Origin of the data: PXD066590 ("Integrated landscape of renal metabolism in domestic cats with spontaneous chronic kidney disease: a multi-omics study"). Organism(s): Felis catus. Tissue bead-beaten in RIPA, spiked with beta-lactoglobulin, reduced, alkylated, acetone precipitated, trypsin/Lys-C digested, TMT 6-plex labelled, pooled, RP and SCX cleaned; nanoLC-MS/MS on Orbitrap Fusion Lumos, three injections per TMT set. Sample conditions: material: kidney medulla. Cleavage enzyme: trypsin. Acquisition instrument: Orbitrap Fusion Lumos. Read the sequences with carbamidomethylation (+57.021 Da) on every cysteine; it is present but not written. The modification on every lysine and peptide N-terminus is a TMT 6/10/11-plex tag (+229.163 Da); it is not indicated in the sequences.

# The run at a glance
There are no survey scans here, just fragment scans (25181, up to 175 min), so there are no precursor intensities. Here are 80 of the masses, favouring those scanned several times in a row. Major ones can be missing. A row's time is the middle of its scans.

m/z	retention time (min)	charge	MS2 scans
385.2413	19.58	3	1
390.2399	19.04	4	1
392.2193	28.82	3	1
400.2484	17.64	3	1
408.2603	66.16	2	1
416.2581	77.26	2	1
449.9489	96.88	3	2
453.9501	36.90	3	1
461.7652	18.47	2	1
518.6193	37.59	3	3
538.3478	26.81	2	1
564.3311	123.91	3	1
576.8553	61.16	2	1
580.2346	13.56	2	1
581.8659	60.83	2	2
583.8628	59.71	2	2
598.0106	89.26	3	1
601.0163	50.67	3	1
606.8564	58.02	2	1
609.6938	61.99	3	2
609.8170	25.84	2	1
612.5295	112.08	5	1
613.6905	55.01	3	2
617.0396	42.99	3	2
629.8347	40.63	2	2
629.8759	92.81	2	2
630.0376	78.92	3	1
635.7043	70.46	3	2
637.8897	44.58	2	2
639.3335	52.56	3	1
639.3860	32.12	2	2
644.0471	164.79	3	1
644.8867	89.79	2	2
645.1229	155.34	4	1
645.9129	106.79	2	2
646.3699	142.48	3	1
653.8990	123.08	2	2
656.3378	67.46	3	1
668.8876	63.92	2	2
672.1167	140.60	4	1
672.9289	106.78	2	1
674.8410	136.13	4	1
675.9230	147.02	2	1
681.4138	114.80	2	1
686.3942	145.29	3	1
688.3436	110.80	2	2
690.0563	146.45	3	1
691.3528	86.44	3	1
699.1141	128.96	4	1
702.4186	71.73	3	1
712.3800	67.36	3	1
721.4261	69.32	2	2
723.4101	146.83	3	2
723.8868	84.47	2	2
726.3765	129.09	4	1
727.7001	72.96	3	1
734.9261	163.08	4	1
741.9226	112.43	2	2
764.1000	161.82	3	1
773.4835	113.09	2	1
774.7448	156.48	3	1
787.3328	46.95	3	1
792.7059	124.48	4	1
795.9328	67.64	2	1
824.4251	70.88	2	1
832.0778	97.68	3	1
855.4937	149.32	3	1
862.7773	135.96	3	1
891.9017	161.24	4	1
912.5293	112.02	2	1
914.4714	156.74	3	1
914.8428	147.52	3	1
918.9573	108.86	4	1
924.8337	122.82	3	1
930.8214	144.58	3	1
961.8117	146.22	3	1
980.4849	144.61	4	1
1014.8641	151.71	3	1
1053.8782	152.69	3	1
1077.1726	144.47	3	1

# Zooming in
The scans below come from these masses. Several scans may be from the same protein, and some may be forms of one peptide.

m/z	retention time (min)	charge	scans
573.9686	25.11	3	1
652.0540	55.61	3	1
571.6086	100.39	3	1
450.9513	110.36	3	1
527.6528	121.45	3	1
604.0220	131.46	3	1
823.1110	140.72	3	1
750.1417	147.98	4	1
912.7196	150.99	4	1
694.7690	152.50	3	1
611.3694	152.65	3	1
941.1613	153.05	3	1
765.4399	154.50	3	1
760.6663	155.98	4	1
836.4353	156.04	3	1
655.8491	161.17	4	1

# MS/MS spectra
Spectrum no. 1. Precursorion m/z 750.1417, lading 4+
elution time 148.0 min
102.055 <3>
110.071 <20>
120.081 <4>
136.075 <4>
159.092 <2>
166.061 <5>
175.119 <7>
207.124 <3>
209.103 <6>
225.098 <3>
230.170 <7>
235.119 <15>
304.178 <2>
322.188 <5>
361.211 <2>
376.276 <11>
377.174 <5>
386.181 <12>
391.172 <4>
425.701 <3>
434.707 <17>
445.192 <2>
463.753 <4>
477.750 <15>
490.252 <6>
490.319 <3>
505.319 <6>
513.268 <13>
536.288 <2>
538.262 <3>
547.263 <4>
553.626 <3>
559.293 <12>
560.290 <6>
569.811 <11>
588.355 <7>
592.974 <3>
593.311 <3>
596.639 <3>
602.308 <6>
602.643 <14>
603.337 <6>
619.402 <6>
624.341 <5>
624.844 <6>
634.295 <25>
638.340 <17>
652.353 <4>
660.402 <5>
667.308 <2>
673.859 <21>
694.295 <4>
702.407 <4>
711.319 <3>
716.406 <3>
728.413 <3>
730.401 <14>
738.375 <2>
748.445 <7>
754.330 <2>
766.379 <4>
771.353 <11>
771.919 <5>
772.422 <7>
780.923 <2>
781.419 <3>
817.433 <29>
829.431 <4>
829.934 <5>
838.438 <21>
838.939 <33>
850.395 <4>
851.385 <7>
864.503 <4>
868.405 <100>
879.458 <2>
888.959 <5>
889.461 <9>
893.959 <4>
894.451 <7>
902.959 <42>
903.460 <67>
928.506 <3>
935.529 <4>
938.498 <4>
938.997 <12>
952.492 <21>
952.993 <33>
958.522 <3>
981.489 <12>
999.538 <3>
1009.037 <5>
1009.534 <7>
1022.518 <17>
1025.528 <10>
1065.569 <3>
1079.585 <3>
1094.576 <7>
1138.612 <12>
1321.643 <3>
Best match: MEIVDHALHALTDEVIIPHSGWER (99%)
Assigned peaks: 102.06 imm E | 110.07 imm H | 159.09 imm W | 175.12 y1 | 207.12 internal-PH-28 | 209.10 internal-HA | 225.10 internal-HS | 230.17 intact tag | 235.12 internal-PH | 322.19 internal-HAL | 361.21 b1 | 377.17 y6-18^2 | 386.18 y6^2 | 425.70 y7-18^2 | 434.71 y7^2 | 445.19 internal-TDEV | 477.75 b6^2 | 490.25 b2 | 513.27 b7^2 | 547.26 y4 | 559.29 b13^3 | 569.81 b8^2 | 602.31 b14^3 | 603.34 b3 | 634.30 y5 | 638.34 b9^2 | 673.86 b10^2 | 694.30 internal-PHSGWE | 702.41 b4 | 730.40 b11^2 | 754.33 y6-17 | 771.35 y6 | 771.92 b12-18^2 | 772.42 b12-18^2 M+1 | 780.92 b12^2 | 781.42 b12^2 M+1 | 817.43 b5 | 829.43 b13-18^2 | 829.93 b13-18^2 M+1 | 838.44 b13^2 | 838.94 b13^2 M+1 | 850.40 y7-18 | 851.39 y7-17 | 868.41 y7 | 893.96 b14-18^2 | 902.96 b14^2 | 903.46 b14^2 M+1 | 952.49 b15^2 | 952.99 b15^2 M+1 | 981.49 y8 | 1009.04 b16^2 | 1009.53 b16^2 M+1 | 1025.53 b7 | 1065.57 b17^2 | 1094.58 y9 | 1138.61 b8

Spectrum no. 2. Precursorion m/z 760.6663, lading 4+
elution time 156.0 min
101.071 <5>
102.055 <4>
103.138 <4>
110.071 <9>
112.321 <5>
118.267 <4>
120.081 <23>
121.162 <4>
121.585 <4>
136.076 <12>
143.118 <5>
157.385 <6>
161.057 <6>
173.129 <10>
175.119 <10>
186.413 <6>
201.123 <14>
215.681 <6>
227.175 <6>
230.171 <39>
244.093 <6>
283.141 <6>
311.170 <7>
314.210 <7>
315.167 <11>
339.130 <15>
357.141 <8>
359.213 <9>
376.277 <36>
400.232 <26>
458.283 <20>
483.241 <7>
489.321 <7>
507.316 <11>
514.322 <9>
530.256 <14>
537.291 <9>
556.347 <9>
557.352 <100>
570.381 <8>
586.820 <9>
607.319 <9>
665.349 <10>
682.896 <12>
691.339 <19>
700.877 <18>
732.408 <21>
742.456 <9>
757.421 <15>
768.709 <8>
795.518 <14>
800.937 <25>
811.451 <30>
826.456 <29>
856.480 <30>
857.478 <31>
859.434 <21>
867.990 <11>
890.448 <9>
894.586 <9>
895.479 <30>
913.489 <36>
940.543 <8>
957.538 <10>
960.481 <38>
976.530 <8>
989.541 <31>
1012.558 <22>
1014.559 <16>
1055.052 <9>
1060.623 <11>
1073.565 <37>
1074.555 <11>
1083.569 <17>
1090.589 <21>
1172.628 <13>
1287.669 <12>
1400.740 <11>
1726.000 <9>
Best match: EVVPGDSVNSLLSILDVITGHQHPQR (99%)
Assigned peaks: 101.07 imm Q | 102.06 imm E | 110.07 imm H | 173.13 internal-SL-28 | 175.12 y1 | 201.12 internal-SL | 227.18 internal-LL | 230.17 intact tag | 314.21 internal-SLL | 315.17 internal-NSL | 357.14 internal-PGDS | 359.21 b1 | 400.23 y3 | 458.28 b2 | 537.29 y4 | 557.35 b3 | 586.82 y10^2 | 665.35 y5 | 700.88 y12^2 | 757.42 y13^2 | 800.94 y14^2 | 826.46 b6 | 857.48 y15^2 | 859.43 y7 | 895.48 b7-18 | 913.49 b7 | 957.54 y17^2 | 960.48 y8 | 1012.56 b8 | 1014.56 y18^2 | 1073.57 y9 | 1172.63 y10 | 1287.67 y11 | 1400.74 y12

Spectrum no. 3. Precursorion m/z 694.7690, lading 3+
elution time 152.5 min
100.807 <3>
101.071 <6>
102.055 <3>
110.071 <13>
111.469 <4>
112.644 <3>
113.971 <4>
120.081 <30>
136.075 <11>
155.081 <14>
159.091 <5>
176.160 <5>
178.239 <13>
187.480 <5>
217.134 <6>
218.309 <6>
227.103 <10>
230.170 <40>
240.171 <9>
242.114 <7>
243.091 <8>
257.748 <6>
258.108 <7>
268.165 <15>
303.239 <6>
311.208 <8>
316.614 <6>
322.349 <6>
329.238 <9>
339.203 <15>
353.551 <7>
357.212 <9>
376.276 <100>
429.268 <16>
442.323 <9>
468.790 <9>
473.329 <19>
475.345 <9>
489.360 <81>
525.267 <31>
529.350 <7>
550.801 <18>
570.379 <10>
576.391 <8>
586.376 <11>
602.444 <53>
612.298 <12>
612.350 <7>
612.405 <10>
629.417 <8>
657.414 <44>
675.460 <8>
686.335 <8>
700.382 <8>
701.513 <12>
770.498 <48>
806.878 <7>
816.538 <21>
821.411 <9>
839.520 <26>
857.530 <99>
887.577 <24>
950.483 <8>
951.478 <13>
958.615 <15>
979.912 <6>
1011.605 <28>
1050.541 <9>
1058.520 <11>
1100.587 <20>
Best match: VLSGALSPGLAADVLLK (99%)
Assigned peaks: 155.08 internal-PG | 230.17 intact tag | 242.11 internal-SPG | 258.11 internal-AAD | 268.17 internal-PGL | 329.24 b1 | 339.20 internal-PGLA | 376.28 y1 | 442.32 b2 | 489.36 y2 | 525.27 internal-PGLAAD | 529.35 b3 | 586.38 b4 | 602.44 y3 | 629.42 a5 | 657.41 b5 | 701.51 y4 | 770.50 b6 | 816.54 y5 | 839.52 b7-18 | 857.53 b7 | 887.58 y6 | 958.62 y7 | 1011.61 b9

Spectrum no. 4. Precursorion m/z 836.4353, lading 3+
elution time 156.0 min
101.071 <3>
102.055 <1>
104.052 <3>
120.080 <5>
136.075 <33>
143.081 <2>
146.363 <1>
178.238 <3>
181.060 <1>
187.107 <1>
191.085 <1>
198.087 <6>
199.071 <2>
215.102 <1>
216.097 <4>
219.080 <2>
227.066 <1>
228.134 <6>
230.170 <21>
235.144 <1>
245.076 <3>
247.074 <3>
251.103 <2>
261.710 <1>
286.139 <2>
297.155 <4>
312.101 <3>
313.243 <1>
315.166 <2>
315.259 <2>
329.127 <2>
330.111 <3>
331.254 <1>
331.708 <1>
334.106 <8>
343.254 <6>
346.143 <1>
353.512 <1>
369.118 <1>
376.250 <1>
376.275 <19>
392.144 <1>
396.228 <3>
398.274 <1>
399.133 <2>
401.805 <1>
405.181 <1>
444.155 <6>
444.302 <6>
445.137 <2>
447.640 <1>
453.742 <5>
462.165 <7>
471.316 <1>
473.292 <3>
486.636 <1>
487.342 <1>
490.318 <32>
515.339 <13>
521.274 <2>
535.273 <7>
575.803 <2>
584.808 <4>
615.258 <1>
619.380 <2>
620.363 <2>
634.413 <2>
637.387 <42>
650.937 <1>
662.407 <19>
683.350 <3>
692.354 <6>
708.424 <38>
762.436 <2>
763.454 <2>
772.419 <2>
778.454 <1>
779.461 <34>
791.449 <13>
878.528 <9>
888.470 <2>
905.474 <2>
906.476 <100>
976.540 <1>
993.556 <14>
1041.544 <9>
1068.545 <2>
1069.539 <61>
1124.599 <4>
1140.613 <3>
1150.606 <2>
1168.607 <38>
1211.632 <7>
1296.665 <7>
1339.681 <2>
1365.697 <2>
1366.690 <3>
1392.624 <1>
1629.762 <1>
Best match: ITAFEDYVQSMDVAAFNK (99%)
Assigned peaks: 101.07 imm Q | 102.06 imm E | 104.05 imm M | 120.08 imm F | 136.08 imm Y | 143.08 internal-AA | 187.11 internal-DV-28 | 191.09 internal-SM-28 | 198.09 internal-QS-18 | 215.10 internal-DV | 216.10 internal-QS | 219.08 internal-SM | 227.07 internal-ED-18 | 228.13 internal-VQ | 230.17 intact tag | 245.08 internal-ED | 247.07 internal-MD | 286.14 internal-DVA | 297.16 internal-VQS-18 | 315.17 internal-VQS | 315.26 a1 | 334.11 internal-SMD | 343.25 b1 | 346.14 internal-MDV | 376.28 y1 | 392.14 internal-FED | 444.30 b2 | 462.17 internal-QSMD | 473.29 y2-17 | 487.34 a3 | 490.32 y2 | 515.34 b3 | 619.38 y3-18 | 620.36 y3-17 | 634.41 a4 | 637.39 y3 | 662.41 b4 | 708.42 y4 | 762.44 y5-17 | 763.45 a5 | 779.46 y5 | 791.45 b5 | 878.53 y6 | 888.47 b6-18 | 906.48 b6 | 993.56 y7 | 1041.54 a7 | 1069.54 b7 | 1124.60 y8 | 1140.61 a8 | 1150.61 b8-18 | 1168.61 b8 | 1211.63 y9 | 1296.67 b9 | 1339.68 y10 | 1365.70 b10-18 | 1366.69 b10-18 M+1 | 1629.76 b12

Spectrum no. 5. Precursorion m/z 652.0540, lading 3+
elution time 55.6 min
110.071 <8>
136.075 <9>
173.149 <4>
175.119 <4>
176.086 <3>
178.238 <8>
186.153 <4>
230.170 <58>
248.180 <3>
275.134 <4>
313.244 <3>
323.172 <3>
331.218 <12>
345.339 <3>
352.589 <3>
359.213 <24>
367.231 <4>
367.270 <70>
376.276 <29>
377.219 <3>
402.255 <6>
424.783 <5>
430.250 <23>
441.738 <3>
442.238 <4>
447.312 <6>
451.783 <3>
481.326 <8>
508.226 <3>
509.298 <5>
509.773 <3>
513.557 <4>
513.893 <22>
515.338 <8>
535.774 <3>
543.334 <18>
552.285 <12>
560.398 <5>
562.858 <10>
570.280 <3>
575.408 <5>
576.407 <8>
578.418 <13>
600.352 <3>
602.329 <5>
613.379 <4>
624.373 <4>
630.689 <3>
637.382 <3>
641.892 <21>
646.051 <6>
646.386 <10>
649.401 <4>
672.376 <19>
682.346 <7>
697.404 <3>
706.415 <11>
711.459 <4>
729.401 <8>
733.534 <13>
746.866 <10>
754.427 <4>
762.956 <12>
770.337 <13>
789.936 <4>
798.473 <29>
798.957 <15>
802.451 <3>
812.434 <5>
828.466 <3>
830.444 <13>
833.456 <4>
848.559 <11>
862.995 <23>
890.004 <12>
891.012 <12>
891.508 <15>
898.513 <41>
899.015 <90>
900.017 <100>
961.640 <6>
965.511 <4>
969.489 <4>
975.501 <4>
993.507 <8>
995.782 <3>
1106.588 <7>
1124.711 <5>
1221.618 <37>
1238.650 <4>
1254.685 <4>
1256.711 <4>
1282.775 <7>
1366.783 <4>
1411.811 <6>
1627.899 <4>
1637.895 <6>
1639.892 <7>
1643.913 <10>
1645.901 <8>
Best match: EAIEGTYIDKK (99%)
Assigned peaks: 136.08 imm Y | 230.17 intact tag | 331.22 a1 | 359.21 b1 | 367.27 y2^2 | 376.28 y1 | 402.26 a2 | 424.78 y3^2 | 430.25 b2 | 481.33 y4^2 | 515.34 a3 | 543.33 b3 | 562.86 y5^2 | 613.38 y6^2 | 641.89 y7^2 | 646.05 parent-18^3 | 646.39 parent-18^3 M+1 | 672.38 b4 | 697.40 y8-18^2 | 706.42 y8^2 | 729.40 b5 | 733.53 y2 | 762.96 y9^2 | 789.94 b10^2 | 798.47 y10^2 | 802.45 a6 | 812.43 b6-18 | 830.44 b6 | 848.56 y3 | 961.64 y4 | 965.51 a7 | 975.50 b7-18 | 993.51 b7 | 1106.59 b8 | 1124.71 y5 | 1221.62 b9 | 1282.78 y7 | 1411.81 y8

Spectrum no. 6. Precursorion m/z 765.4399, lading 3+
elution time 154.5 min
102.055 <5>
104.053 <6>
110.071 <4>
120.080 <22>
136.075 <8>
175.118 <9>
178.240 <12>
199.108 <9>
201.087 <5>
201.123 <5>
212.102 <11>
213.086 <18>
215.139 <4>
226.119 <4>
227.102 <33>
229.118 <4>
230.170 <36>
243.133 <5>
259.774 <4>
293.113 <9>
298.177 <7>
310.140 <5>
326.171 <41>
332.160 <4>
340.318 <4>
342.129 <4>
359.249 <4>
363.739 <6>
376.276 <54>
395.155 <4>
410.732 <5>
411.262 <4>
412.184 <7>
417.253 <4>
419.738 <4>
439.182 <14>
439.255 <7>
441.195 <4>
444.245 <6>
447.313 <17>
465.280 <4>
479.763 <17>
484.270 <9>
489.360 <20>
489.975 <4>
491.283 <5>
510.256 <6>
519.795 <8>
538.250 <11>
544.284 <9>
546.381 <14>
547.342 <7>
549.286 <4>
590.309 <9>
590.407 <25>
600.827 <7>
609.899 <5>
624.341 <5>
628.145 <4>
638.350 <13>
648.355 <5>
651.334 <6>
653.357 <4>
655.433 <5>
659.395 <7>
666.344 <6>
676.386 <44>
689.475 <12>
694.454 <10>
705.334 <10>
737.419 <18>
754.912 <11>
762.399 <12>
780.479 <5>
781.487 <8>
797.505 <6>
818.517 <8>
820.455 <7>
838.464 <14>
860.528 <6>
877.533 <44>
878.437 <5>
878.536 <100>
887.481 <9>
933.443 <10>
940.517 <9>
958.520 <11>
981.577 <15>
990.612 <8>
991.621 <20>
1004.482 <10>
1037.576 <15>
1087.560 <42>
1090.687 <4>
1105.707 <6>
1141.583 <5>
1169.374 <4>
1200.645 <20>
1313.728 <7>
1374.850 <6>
Best match: FGIEPNAELIYEVTLK (99%)
Assigned peaks: 102.06 imm E | 120.08 imm F | 136.08 imm Y | 230.17 intact tag | 359.25 y1-17 | 376.28 y1 | 412.18 internal-EPNA | 489.36 y2 | 547.34 b3 | 590.41 y3 | 638.35 internal-PNAELI | 676.39 b4 | 689.48 y4 | 818.52 y5 | 887.48 b6 | 958.52 b7 | 981.58 y6 | 1087.56 b8 | 1200.65 b9 | 1313.73 b10

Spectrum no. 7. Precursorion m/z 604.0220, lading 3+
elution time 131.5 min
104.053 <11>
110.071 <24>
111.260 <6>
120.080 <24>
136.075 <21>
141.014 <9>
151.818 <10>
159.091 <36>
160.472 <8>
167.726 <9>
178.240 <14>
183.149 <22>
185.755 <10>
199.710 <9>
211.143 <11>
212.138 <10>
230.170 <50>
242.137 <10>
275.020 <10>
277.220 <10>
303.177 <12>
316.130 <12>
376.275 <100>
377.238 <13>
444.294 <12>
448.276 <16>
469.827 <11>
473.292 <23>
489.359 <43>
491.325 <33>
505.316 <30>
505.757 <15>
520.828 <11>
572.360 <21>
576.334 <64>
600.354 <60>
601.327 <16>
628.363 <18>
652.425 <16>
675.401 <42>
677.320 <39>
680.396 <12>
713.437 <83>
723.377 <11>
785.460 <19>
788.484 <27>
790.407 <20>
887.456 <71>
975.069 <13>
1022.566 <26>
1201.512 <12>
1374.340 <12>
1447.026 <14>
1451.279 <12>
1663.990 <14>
Best match: FAQVLPDGTYLK (99%)
Assigned peaks: 120.08 imm F | 136.08 imm Y | 230.17 intact tag | 376.28 y1 | 377.24 b1 | 448.28 b2 | 489.36 y2 | 576.33 b3 | 652.43 y3 | 675.40 b4 | 788.48 b5 | 1022.57 y7

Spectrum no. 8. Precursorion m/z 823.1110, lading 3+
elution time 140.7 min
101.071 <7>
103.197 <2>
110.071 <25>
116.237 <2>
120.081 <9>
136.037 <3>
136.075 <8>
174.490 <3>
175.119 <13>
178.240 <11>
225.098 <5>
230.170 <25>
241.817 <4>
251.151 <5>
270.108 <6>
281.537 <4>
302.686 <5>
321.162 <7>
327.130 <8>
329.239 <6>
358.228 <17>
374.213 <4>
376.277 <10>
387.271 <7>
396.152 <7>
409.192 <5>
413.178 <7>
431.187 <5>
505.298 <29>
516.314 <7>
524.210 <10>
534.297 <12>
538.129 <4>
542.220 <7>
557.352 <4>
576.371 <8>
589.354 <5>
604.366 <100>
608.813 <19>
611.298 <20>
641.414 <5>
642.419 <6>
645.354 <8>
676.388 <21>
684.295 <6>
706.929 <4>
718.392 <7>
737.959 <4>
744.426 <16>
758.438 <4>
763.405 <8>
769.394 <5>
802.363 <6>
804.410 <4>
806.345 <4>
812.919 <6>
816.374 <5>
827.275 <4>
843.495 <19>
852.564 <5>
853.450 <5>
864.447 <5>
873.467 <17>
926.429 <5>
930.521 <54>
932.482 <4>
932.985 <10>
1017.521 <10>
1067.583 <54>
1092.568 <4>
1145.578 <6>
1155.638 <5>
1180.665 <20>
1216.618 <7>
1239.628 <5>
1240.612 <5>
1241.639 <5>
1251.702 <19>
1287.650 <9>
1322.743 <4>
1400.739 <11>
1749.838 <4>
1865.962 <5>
Best match: QFVPGDGSQAALHSVVEELVR (99%)
Assigned peaks: 101.07 imm Q | 110.07 imm H | 120.08 imm F | 175.12 y1 | 225.10 internal-HS | 230.17 intact tag | 251.15 internal-LH | 270.11 internal-PGD | 327.13 internal-PGDG | 358.23 b1 | 387.27 y3 | 505.30 b2 | 516.31 y4 | 534.30 y9^2 | 542.22 internal-PGDGSQ | 576.37 a3 | 604.37 b3 | 645.35 y5 | 744.43 y6 | 758.44 b5 | 769.39 b13^2 | 804.41 b14-17^2 | 812.92 b14^2 | 843.50 y7 | 853.45 b15-18^2 | 873.47 b6 | 930.52 y8 | 932.48 y18^2 | 1017.52 b8 | 1067.58 y9 | 1145.58 b9 | 1180.67 y10 | 1216.62 b10 | 1251.70 y11 | 1287.65 b11 | 1322.74 y12 | 1400.74 b12

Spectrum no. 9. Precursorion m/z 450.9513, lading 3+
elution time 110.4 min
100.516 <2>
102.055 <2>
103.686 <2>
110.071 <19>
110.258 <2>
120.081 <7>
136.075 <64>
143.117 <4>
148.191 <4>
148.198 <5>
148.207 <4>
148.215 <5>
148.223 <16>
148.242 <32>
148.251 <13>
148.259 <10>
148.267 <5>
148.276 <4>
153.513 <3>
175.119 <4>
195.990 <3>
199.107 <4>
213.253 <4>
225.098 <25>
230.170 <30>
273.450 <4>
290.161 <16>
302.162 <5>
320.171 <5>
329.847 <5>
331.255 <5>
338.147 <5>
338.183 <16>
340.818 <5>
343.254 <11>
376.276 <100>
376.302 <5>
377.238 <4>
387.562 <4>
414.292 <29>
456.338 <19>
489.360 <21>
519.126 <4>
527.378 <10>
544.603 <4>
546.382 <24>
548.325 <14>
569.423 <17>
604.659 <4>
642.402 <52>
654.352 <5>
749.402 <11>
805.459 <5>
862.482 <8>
Best match: LALDYGIK (65%) / LAIDYGIK (35%)
These differ only by I and L, which have the same mass.
Assigned peaks (best match): 136.08 imm Y | 230.17 intact tag | 343.25 b1 | 376.28 y1 | 414.29 b2 | 489.36 y2 | 527.38 b3 | 546.38 y3 | 642.40 b4 | 805.46 b5 | 862.48 b6

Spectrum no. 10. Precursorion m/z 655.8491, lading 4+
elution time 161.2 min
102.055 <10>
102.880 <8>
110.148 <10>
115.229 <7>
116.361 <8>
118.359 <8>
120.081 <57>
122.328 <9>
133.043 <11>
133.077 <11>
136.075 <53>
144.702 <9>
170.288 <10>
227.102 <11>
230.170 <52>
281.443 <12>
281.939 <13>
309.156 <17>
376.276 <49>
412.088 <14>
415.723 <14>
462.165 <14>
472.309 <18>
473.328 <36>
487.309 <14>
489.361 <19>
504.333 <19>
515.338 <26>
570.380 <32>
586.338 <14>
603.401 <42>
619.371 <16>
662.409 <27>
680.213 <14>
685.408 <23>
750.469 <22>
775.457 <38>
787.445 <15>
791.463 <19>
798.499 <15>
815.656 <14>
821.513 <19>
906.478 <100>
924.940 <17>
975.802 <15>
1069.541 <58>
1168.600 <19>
Compared with scan 4, the neutral mass is about 113.08 Da heavier. The peaks in common include scan 4's b3, b4, b5, b6, b7 and b8. Shifted by that mass: scan 4's y1 to 489.36 (y2 here), y2 to 603.40 (y3 here), y3 to 750.47 (y4 here), y4 to 821.51 (y5 here).
Best match: ITAFEDYVQSMDVAAFNKI (99%)
Assigned peaks: 102.06 imm E | 120.08 imm F | 136.08 imm Y | 230.17 intact tag | 462.17 internal-QSMD | 472.31 internal-NK | 489.36 y2 | 515.34 b3 | 603.40 y3 | 662.41 b4 | 750.47 y4 | 791.46 b5 | 821.51 y5 | 906.48 b6 | 1069.54 b7 | 1168.60 b8

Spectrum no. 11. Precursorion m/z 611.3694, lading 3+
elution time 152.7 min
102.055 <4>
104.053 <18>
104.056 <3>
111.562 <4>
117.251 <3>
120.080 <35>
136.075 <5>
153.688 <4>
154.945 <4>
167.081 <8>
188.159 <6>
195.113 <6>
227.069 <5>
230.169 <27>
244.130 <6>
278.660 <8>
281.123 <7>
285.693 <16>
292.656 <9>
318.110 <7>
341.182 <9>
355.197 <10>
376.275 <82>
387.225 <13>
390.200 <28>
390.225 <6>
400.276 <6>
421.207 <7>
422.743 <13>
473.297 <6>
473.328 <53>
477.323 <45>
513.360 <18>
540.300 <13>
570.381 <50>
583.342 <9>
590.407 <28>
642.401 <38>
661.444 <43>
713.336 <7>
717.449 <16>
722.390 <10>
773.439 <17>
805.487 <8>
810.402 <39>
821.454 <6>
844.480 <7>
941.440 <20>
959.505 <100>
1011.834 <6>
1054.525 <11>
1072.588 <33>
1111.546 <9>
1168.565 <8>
Best match: GIIEMADLVAITK (99%)
Assigned peaks: 102.06 imm E | 104.05 imm M | 230.17 intact tag | 318.11 internal-MAD | 376.28 y1 | 400.28 b2 | 477.32 y2 | 513.36 b3 | 590.41 y3 | 642.40 b4 | 661.44 y4 | 773.44 b5 | 844.48 b6 | 959.51 b7 | 1072.59 b8

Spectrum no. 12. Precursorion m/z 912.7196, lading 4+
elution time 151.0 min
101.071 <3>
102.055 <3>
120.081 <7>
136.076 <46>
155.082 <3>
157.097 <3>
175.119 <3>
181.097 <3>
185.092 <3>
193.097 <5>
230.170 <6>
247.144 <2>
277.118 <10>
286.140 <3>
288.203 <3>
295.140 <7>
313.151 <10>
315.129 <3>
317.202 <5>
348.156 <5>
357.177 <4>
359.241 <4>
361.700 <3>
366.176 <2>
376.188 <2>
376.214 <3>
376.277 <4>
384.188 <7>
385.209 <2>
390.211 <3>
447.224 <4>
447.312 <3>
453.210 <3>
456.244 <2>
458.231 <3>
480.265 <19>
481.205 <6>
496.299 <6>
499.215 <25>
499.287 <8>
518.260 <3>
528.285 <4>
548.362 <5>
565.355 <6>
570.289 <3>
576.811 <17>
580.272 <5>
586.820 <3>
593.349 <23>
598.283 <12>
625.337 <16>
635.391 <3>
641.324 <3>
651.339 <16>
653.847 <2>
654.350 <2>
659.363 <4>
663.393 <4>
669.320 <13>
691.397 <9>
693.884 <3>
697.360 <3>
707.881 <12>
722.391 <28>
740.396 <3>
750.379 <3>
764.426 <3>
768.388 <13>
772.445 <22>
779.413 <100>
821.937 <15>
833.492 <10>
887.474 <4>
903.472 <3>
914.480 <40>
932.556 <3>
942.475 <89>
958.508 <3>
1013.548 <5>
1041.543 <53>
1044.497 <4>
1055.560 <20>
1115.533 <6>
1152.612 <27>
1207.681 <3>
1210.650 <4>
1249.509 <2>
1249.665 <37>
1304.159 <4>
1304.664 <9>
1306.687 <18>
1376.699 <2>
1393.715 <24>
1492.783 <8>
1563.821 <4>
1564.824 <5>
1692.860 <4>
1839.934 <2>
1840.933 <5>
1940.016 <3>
Best match: SYIEGYVPSQADVAVFEAVSGPPPADLYHALR (99%)
Assigned peaks: 101.07 imm Q | 102.06 imm E | 120.08 imm F | 136.08 imm Y | 155.08 internal-GP | 157.10 internal-PS-28 | 175.12 y1 | 185.09 internal-PS | 230.17 intact tag | 247.14 internal-VF | 277.12 internal-FE | 286.14 internal-ADV | 288.20 y2 | 295.14 internal-PSQ-18 | 313.15 internal-PSQ | 315.13 internal-QAD | 317.20 b1 | 348.16 internal-FEA | 357.18 internal-ADVA | 359.24 y3 | 376.19 internal-VFE | 384.19 internal-PSQA | 385.21 internal-DVAV | 447.22 internal-YVPS | 480.27 b2 | 496.30 y4 | 499.22 internal-PSQAD | 528.29 y9^2 | 565.36 a3 | 576.81 y10^2 | 593.35 b3 | 598.28 internal-PSQADV | 625.34 y11^2 | 653.85 y12^2 | 654.35 y12^2 M+1 | 659.36 y5 | 697.36 y13^2 | 722.39 b4 | 772.45 y6 | 779.41 b5 | 887.47 y7 | 914.48 a6 | 942.48 b6 | 958.51 y8 | 1013.55 a7 | 1041.54 b7 | 1055.56 y9 | 1152.61 y10 | 1249.67 y11 | 1304.16 y25^2 | 1304.66 y25^2 M+1 | 1306.69 y12 | 1376.70 y13-17 | 1393.72 y13 | 1492.78 y14 | 1563.82 y15 | 1564.82 y15 M+1 | 1692.86 y16 | 1839.93 y17 | 1840.93 y17 M+1

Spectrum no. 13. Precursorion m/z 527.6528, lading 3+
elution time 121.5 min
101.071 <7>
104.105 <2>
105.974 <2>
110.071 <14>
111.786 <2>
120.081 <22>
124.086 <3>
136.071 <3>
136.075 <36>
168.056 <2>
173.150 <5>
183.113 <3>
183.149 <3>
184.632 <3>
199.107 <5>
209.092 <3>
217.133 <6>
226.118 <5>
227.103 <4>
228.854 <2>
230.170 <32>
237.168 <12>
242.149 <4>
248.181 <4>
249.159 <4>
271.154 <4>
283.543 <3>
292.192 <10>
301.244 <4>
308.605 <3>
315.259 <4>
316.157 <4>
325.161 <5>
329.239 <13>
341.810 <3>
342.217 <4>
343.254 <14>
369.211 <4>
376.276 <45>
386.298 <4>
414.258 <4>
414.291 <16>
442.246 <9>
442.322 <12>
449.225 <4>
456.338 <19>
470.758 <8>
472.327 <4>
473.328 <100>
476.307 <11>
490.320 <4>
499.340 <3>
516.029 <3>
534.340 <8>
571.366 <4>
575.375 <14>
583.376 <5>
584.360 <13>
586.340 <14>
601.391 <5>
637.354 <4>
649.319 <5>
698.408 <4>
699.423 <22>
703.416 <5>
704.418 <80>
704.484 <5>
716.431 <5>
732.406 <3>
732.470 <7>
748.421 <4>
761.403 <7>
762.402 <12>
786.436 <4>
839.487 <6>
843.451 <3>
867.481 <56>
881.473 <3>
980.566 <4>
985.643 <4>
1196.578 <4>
Best match: VFVEYIQPK (99%)
Assigned peaks: 101.07 imm Q | 120.08 imm F | 136.08 imm Y | 226.12 internal-QP | 230.17 intact tag | 237.17 y2^2 | 242.15 internal-IQ | 301.24 a1 | 329.24 b1 | 376.28 y1 | 473.33 y2 | 476.31 b2 | 575.38 b3 | 583.38 y3-18 | 584.36 y3-17 | 601.39 y3 | 704.42 b4 | 839.49 a5 | 867.48 b5 | 980.57 b6

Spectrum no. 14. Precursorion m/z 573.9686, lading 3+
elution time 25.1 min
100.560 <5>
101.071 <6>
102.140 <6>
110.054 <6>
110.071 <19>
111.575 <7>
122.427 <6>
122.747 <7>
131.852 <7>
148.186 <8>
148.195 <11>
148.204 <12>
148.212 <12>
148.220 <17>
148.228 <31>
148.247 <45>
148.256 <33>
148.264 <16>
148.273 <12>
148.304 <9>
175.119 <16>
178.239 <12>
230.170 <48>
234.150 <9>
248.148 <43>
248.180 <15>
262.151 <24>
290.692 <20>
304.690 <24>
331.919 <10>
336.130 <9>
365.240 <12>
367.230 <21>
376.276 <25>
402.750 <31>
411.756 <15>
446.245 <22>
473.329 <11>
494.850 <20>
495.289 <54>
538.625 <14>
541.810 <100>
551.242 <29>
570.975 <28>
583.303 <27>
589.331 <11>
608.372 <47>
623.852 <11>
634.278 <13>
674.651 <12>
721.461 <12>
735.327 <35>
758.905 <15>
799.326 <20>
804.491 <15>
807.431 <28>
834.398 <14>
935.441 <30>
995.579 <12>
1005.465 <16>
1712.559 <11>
Best match: HQLITVTM(+15.99)SSDSR (99%)
Assigned peaks: 101.07 imm Q | 110.07 imm H | 175.12 y1 | 230.17 intact tag | 248.15 b2^2 | 262.15 y2 | 304.69 b3^2 | 367.23 b1 | 402.75 b5-18^2 | 411.76 b5^2 | 495.29 b2 | 551.24 y5 | 608.37 b3 | 634.28 y6-64 | 721.46 b4 | 735.33 y7-64 | 799.33 y7 | 804.49 b5-18 | 834.40 y8-64 | 935.44 y9-64

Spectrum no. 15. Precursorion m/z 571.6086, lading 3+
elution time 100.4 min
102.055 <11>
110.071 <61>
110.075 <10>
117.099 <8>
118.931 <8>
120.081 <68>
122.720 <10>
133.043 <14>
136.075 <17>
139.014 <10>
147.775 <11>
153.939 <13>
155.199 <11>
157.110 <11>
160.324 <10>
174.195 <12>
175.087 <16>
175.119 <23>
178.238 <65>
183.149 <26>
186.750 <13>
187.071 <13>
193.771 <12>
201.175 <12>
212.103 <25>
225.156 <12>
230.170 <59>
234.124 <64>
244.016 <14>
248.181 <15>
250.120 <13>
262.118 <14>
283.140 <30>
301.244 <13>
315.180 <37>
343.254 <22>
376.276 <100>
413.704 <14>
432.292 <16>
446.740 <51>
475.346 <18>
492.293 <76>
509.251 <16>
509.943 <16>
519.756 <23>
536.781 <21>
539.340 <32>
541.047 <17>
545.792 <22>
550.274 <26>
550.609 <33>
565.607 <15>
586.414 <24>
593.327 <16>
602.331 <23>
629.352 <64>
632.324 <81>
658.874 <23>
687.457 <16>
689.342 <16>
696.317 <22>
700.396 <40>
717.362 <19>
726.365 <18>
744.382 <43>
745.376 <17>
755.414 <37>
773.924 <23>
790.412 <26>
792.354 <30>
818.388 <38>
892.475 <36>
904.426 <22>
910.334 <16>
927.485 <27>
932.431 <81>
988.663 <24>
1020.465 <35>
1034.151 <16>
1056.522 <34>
Best match: M(+15.99)GFDCIDHGFLR (90%)
Assigned peaks: 110.07 imm H | 120.08 imm F | 133.04 imm C(cam) | 157.11 y1-18 | 175.12 y1 | 230.17 intact tag | 315.18 y5^2 | 492.29 y4 | 509.25 y8^2 | 550.27 parent-64^3 | 550.61 parent-64^3 M+1 | 565.61 parent-18^3 | 629.35 y5 | 632.32 b4-64 | 696.32 b4 | 726.37 y6-18 | 744.38 y6 | 792.35 b5-64 | 1020.47 b7-64

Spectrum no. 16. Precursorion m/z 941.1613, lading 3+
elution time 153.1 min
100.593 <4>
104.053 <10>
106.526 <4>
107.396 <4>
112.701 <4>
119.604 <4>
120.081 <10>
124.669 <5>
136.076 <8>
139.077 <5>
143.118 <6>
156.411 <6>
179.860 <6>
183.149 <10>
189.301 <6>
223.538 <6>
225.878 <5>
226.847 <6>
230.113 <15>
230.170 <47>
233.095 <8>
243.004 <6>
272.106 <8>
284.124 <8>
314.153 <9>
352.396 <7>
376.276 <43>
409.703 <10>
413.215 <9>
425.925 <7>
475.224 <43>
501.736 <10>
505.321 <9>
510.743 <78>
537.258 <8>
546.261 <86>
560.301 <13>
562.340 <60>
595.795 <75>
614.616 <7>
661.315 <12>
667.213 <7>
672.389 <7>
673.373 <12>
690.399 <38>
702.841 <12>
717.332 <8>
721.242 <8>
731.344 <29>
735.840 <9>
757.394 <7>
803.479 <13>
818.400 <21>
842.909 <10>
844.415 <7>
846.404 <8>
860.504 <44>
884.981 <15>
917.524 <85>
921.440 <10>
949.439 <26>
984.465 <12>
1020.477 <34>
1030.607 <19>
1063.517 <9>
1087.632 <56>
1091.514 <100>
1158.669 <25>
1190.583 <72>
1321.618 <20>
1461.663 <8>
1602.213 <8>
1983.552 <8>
Best match: SGWGSGGMAAVMTGALAGIGGIQGEK (99%)
Assigned peaks: 104.05 imm M | 230.11 internal-TGA | 230.17 intact tag | 233.10 internal-MT | 376.28 y1 | 505.32 y2 | 560.30 b3 | 562.34 y3 | 672.39 y4-18 | 673.37 y4-17 | 690.40 y4 | 803.48 y5 | 818.40 b7 | 860.50 y6 | 917.52 y7 | 921.44 a8 | 949.44 b8 | 1020.48 b9 | 1030.61 y8 | 1063.52 a10 | 1087.63 y9 | 1091.51 b10 | 1158.67 y10 | 1190.58 b11 | 1321.62 b12

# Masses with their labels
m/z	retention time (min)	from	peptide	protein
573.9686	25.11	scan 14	HQLITVTM(+15.99)SSDSR	PDHX
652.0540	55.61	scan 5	EAIEGTYIDKK	RPS11
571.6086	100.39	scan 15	M(+15.99)GFDCIDHGFLR	ACOX2
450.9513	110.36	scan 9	LALDYGIK (I or L uncertain)	RAB8A
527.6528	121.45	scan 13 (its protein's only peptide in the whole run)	VFVEYIQPK	UBE4A (rests on one peptide)
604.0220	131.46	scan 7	FAQVLPDGTYLK	ACOX2
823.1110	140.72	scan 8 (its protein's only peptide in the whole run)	QFVPGDGSQAALHSVVEELVR	CARS2 (rests on one peptide)
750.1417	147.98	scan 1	MEIVDHALHALTDEVIIPHSGWER	CTNND1
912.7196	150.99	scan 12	SYIEGYVPSQADVAVFEAVSGPPPADLYHALR	EEF1B2
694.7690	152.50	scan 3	VLSGALSPGLAADVLLK	MMAA
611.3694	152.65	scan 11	GIIEMADLVAITK	MMAA
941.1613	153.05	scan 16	SGWGSGGMAAVMTGALAGIGGIQGEK	KRT18
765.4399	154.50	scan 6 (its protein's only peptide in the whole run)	FGIEPNAELIYEVTLK	FKBP5 (rests on one peptide)
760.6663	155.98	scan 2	EVVPGDSVNSLLSILDVITGHQHPQR	PNPLA6
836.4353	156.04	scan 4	ITAFEDYVQSMDVAAFNK	EEF1B2
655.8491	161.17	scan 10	ITAFEDYVQSMDVAAFNKI	EEF1B2

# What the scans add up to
- Scans 3 and 11: 2 peptides of Metabolism of cobalamin associated A (MMAA, A0ABI7ZM88). These scans cover residues 337-349 and 455-471 of its 478 residues.
- Scans 4, 10 and 12: 3 peptides of Elongation factor 1-beta (EEF1B2, A0ABI7ZC41). These scans cover residues 23-54 and 207-225 of its 225 residues.
- Scans 7 and 15: 2 peptides of Acyl-coenzyme A oxidase (ACOX2, A0ABI7YSE2). These scans cover residues 245-256 and 271-282 of its 681 residues.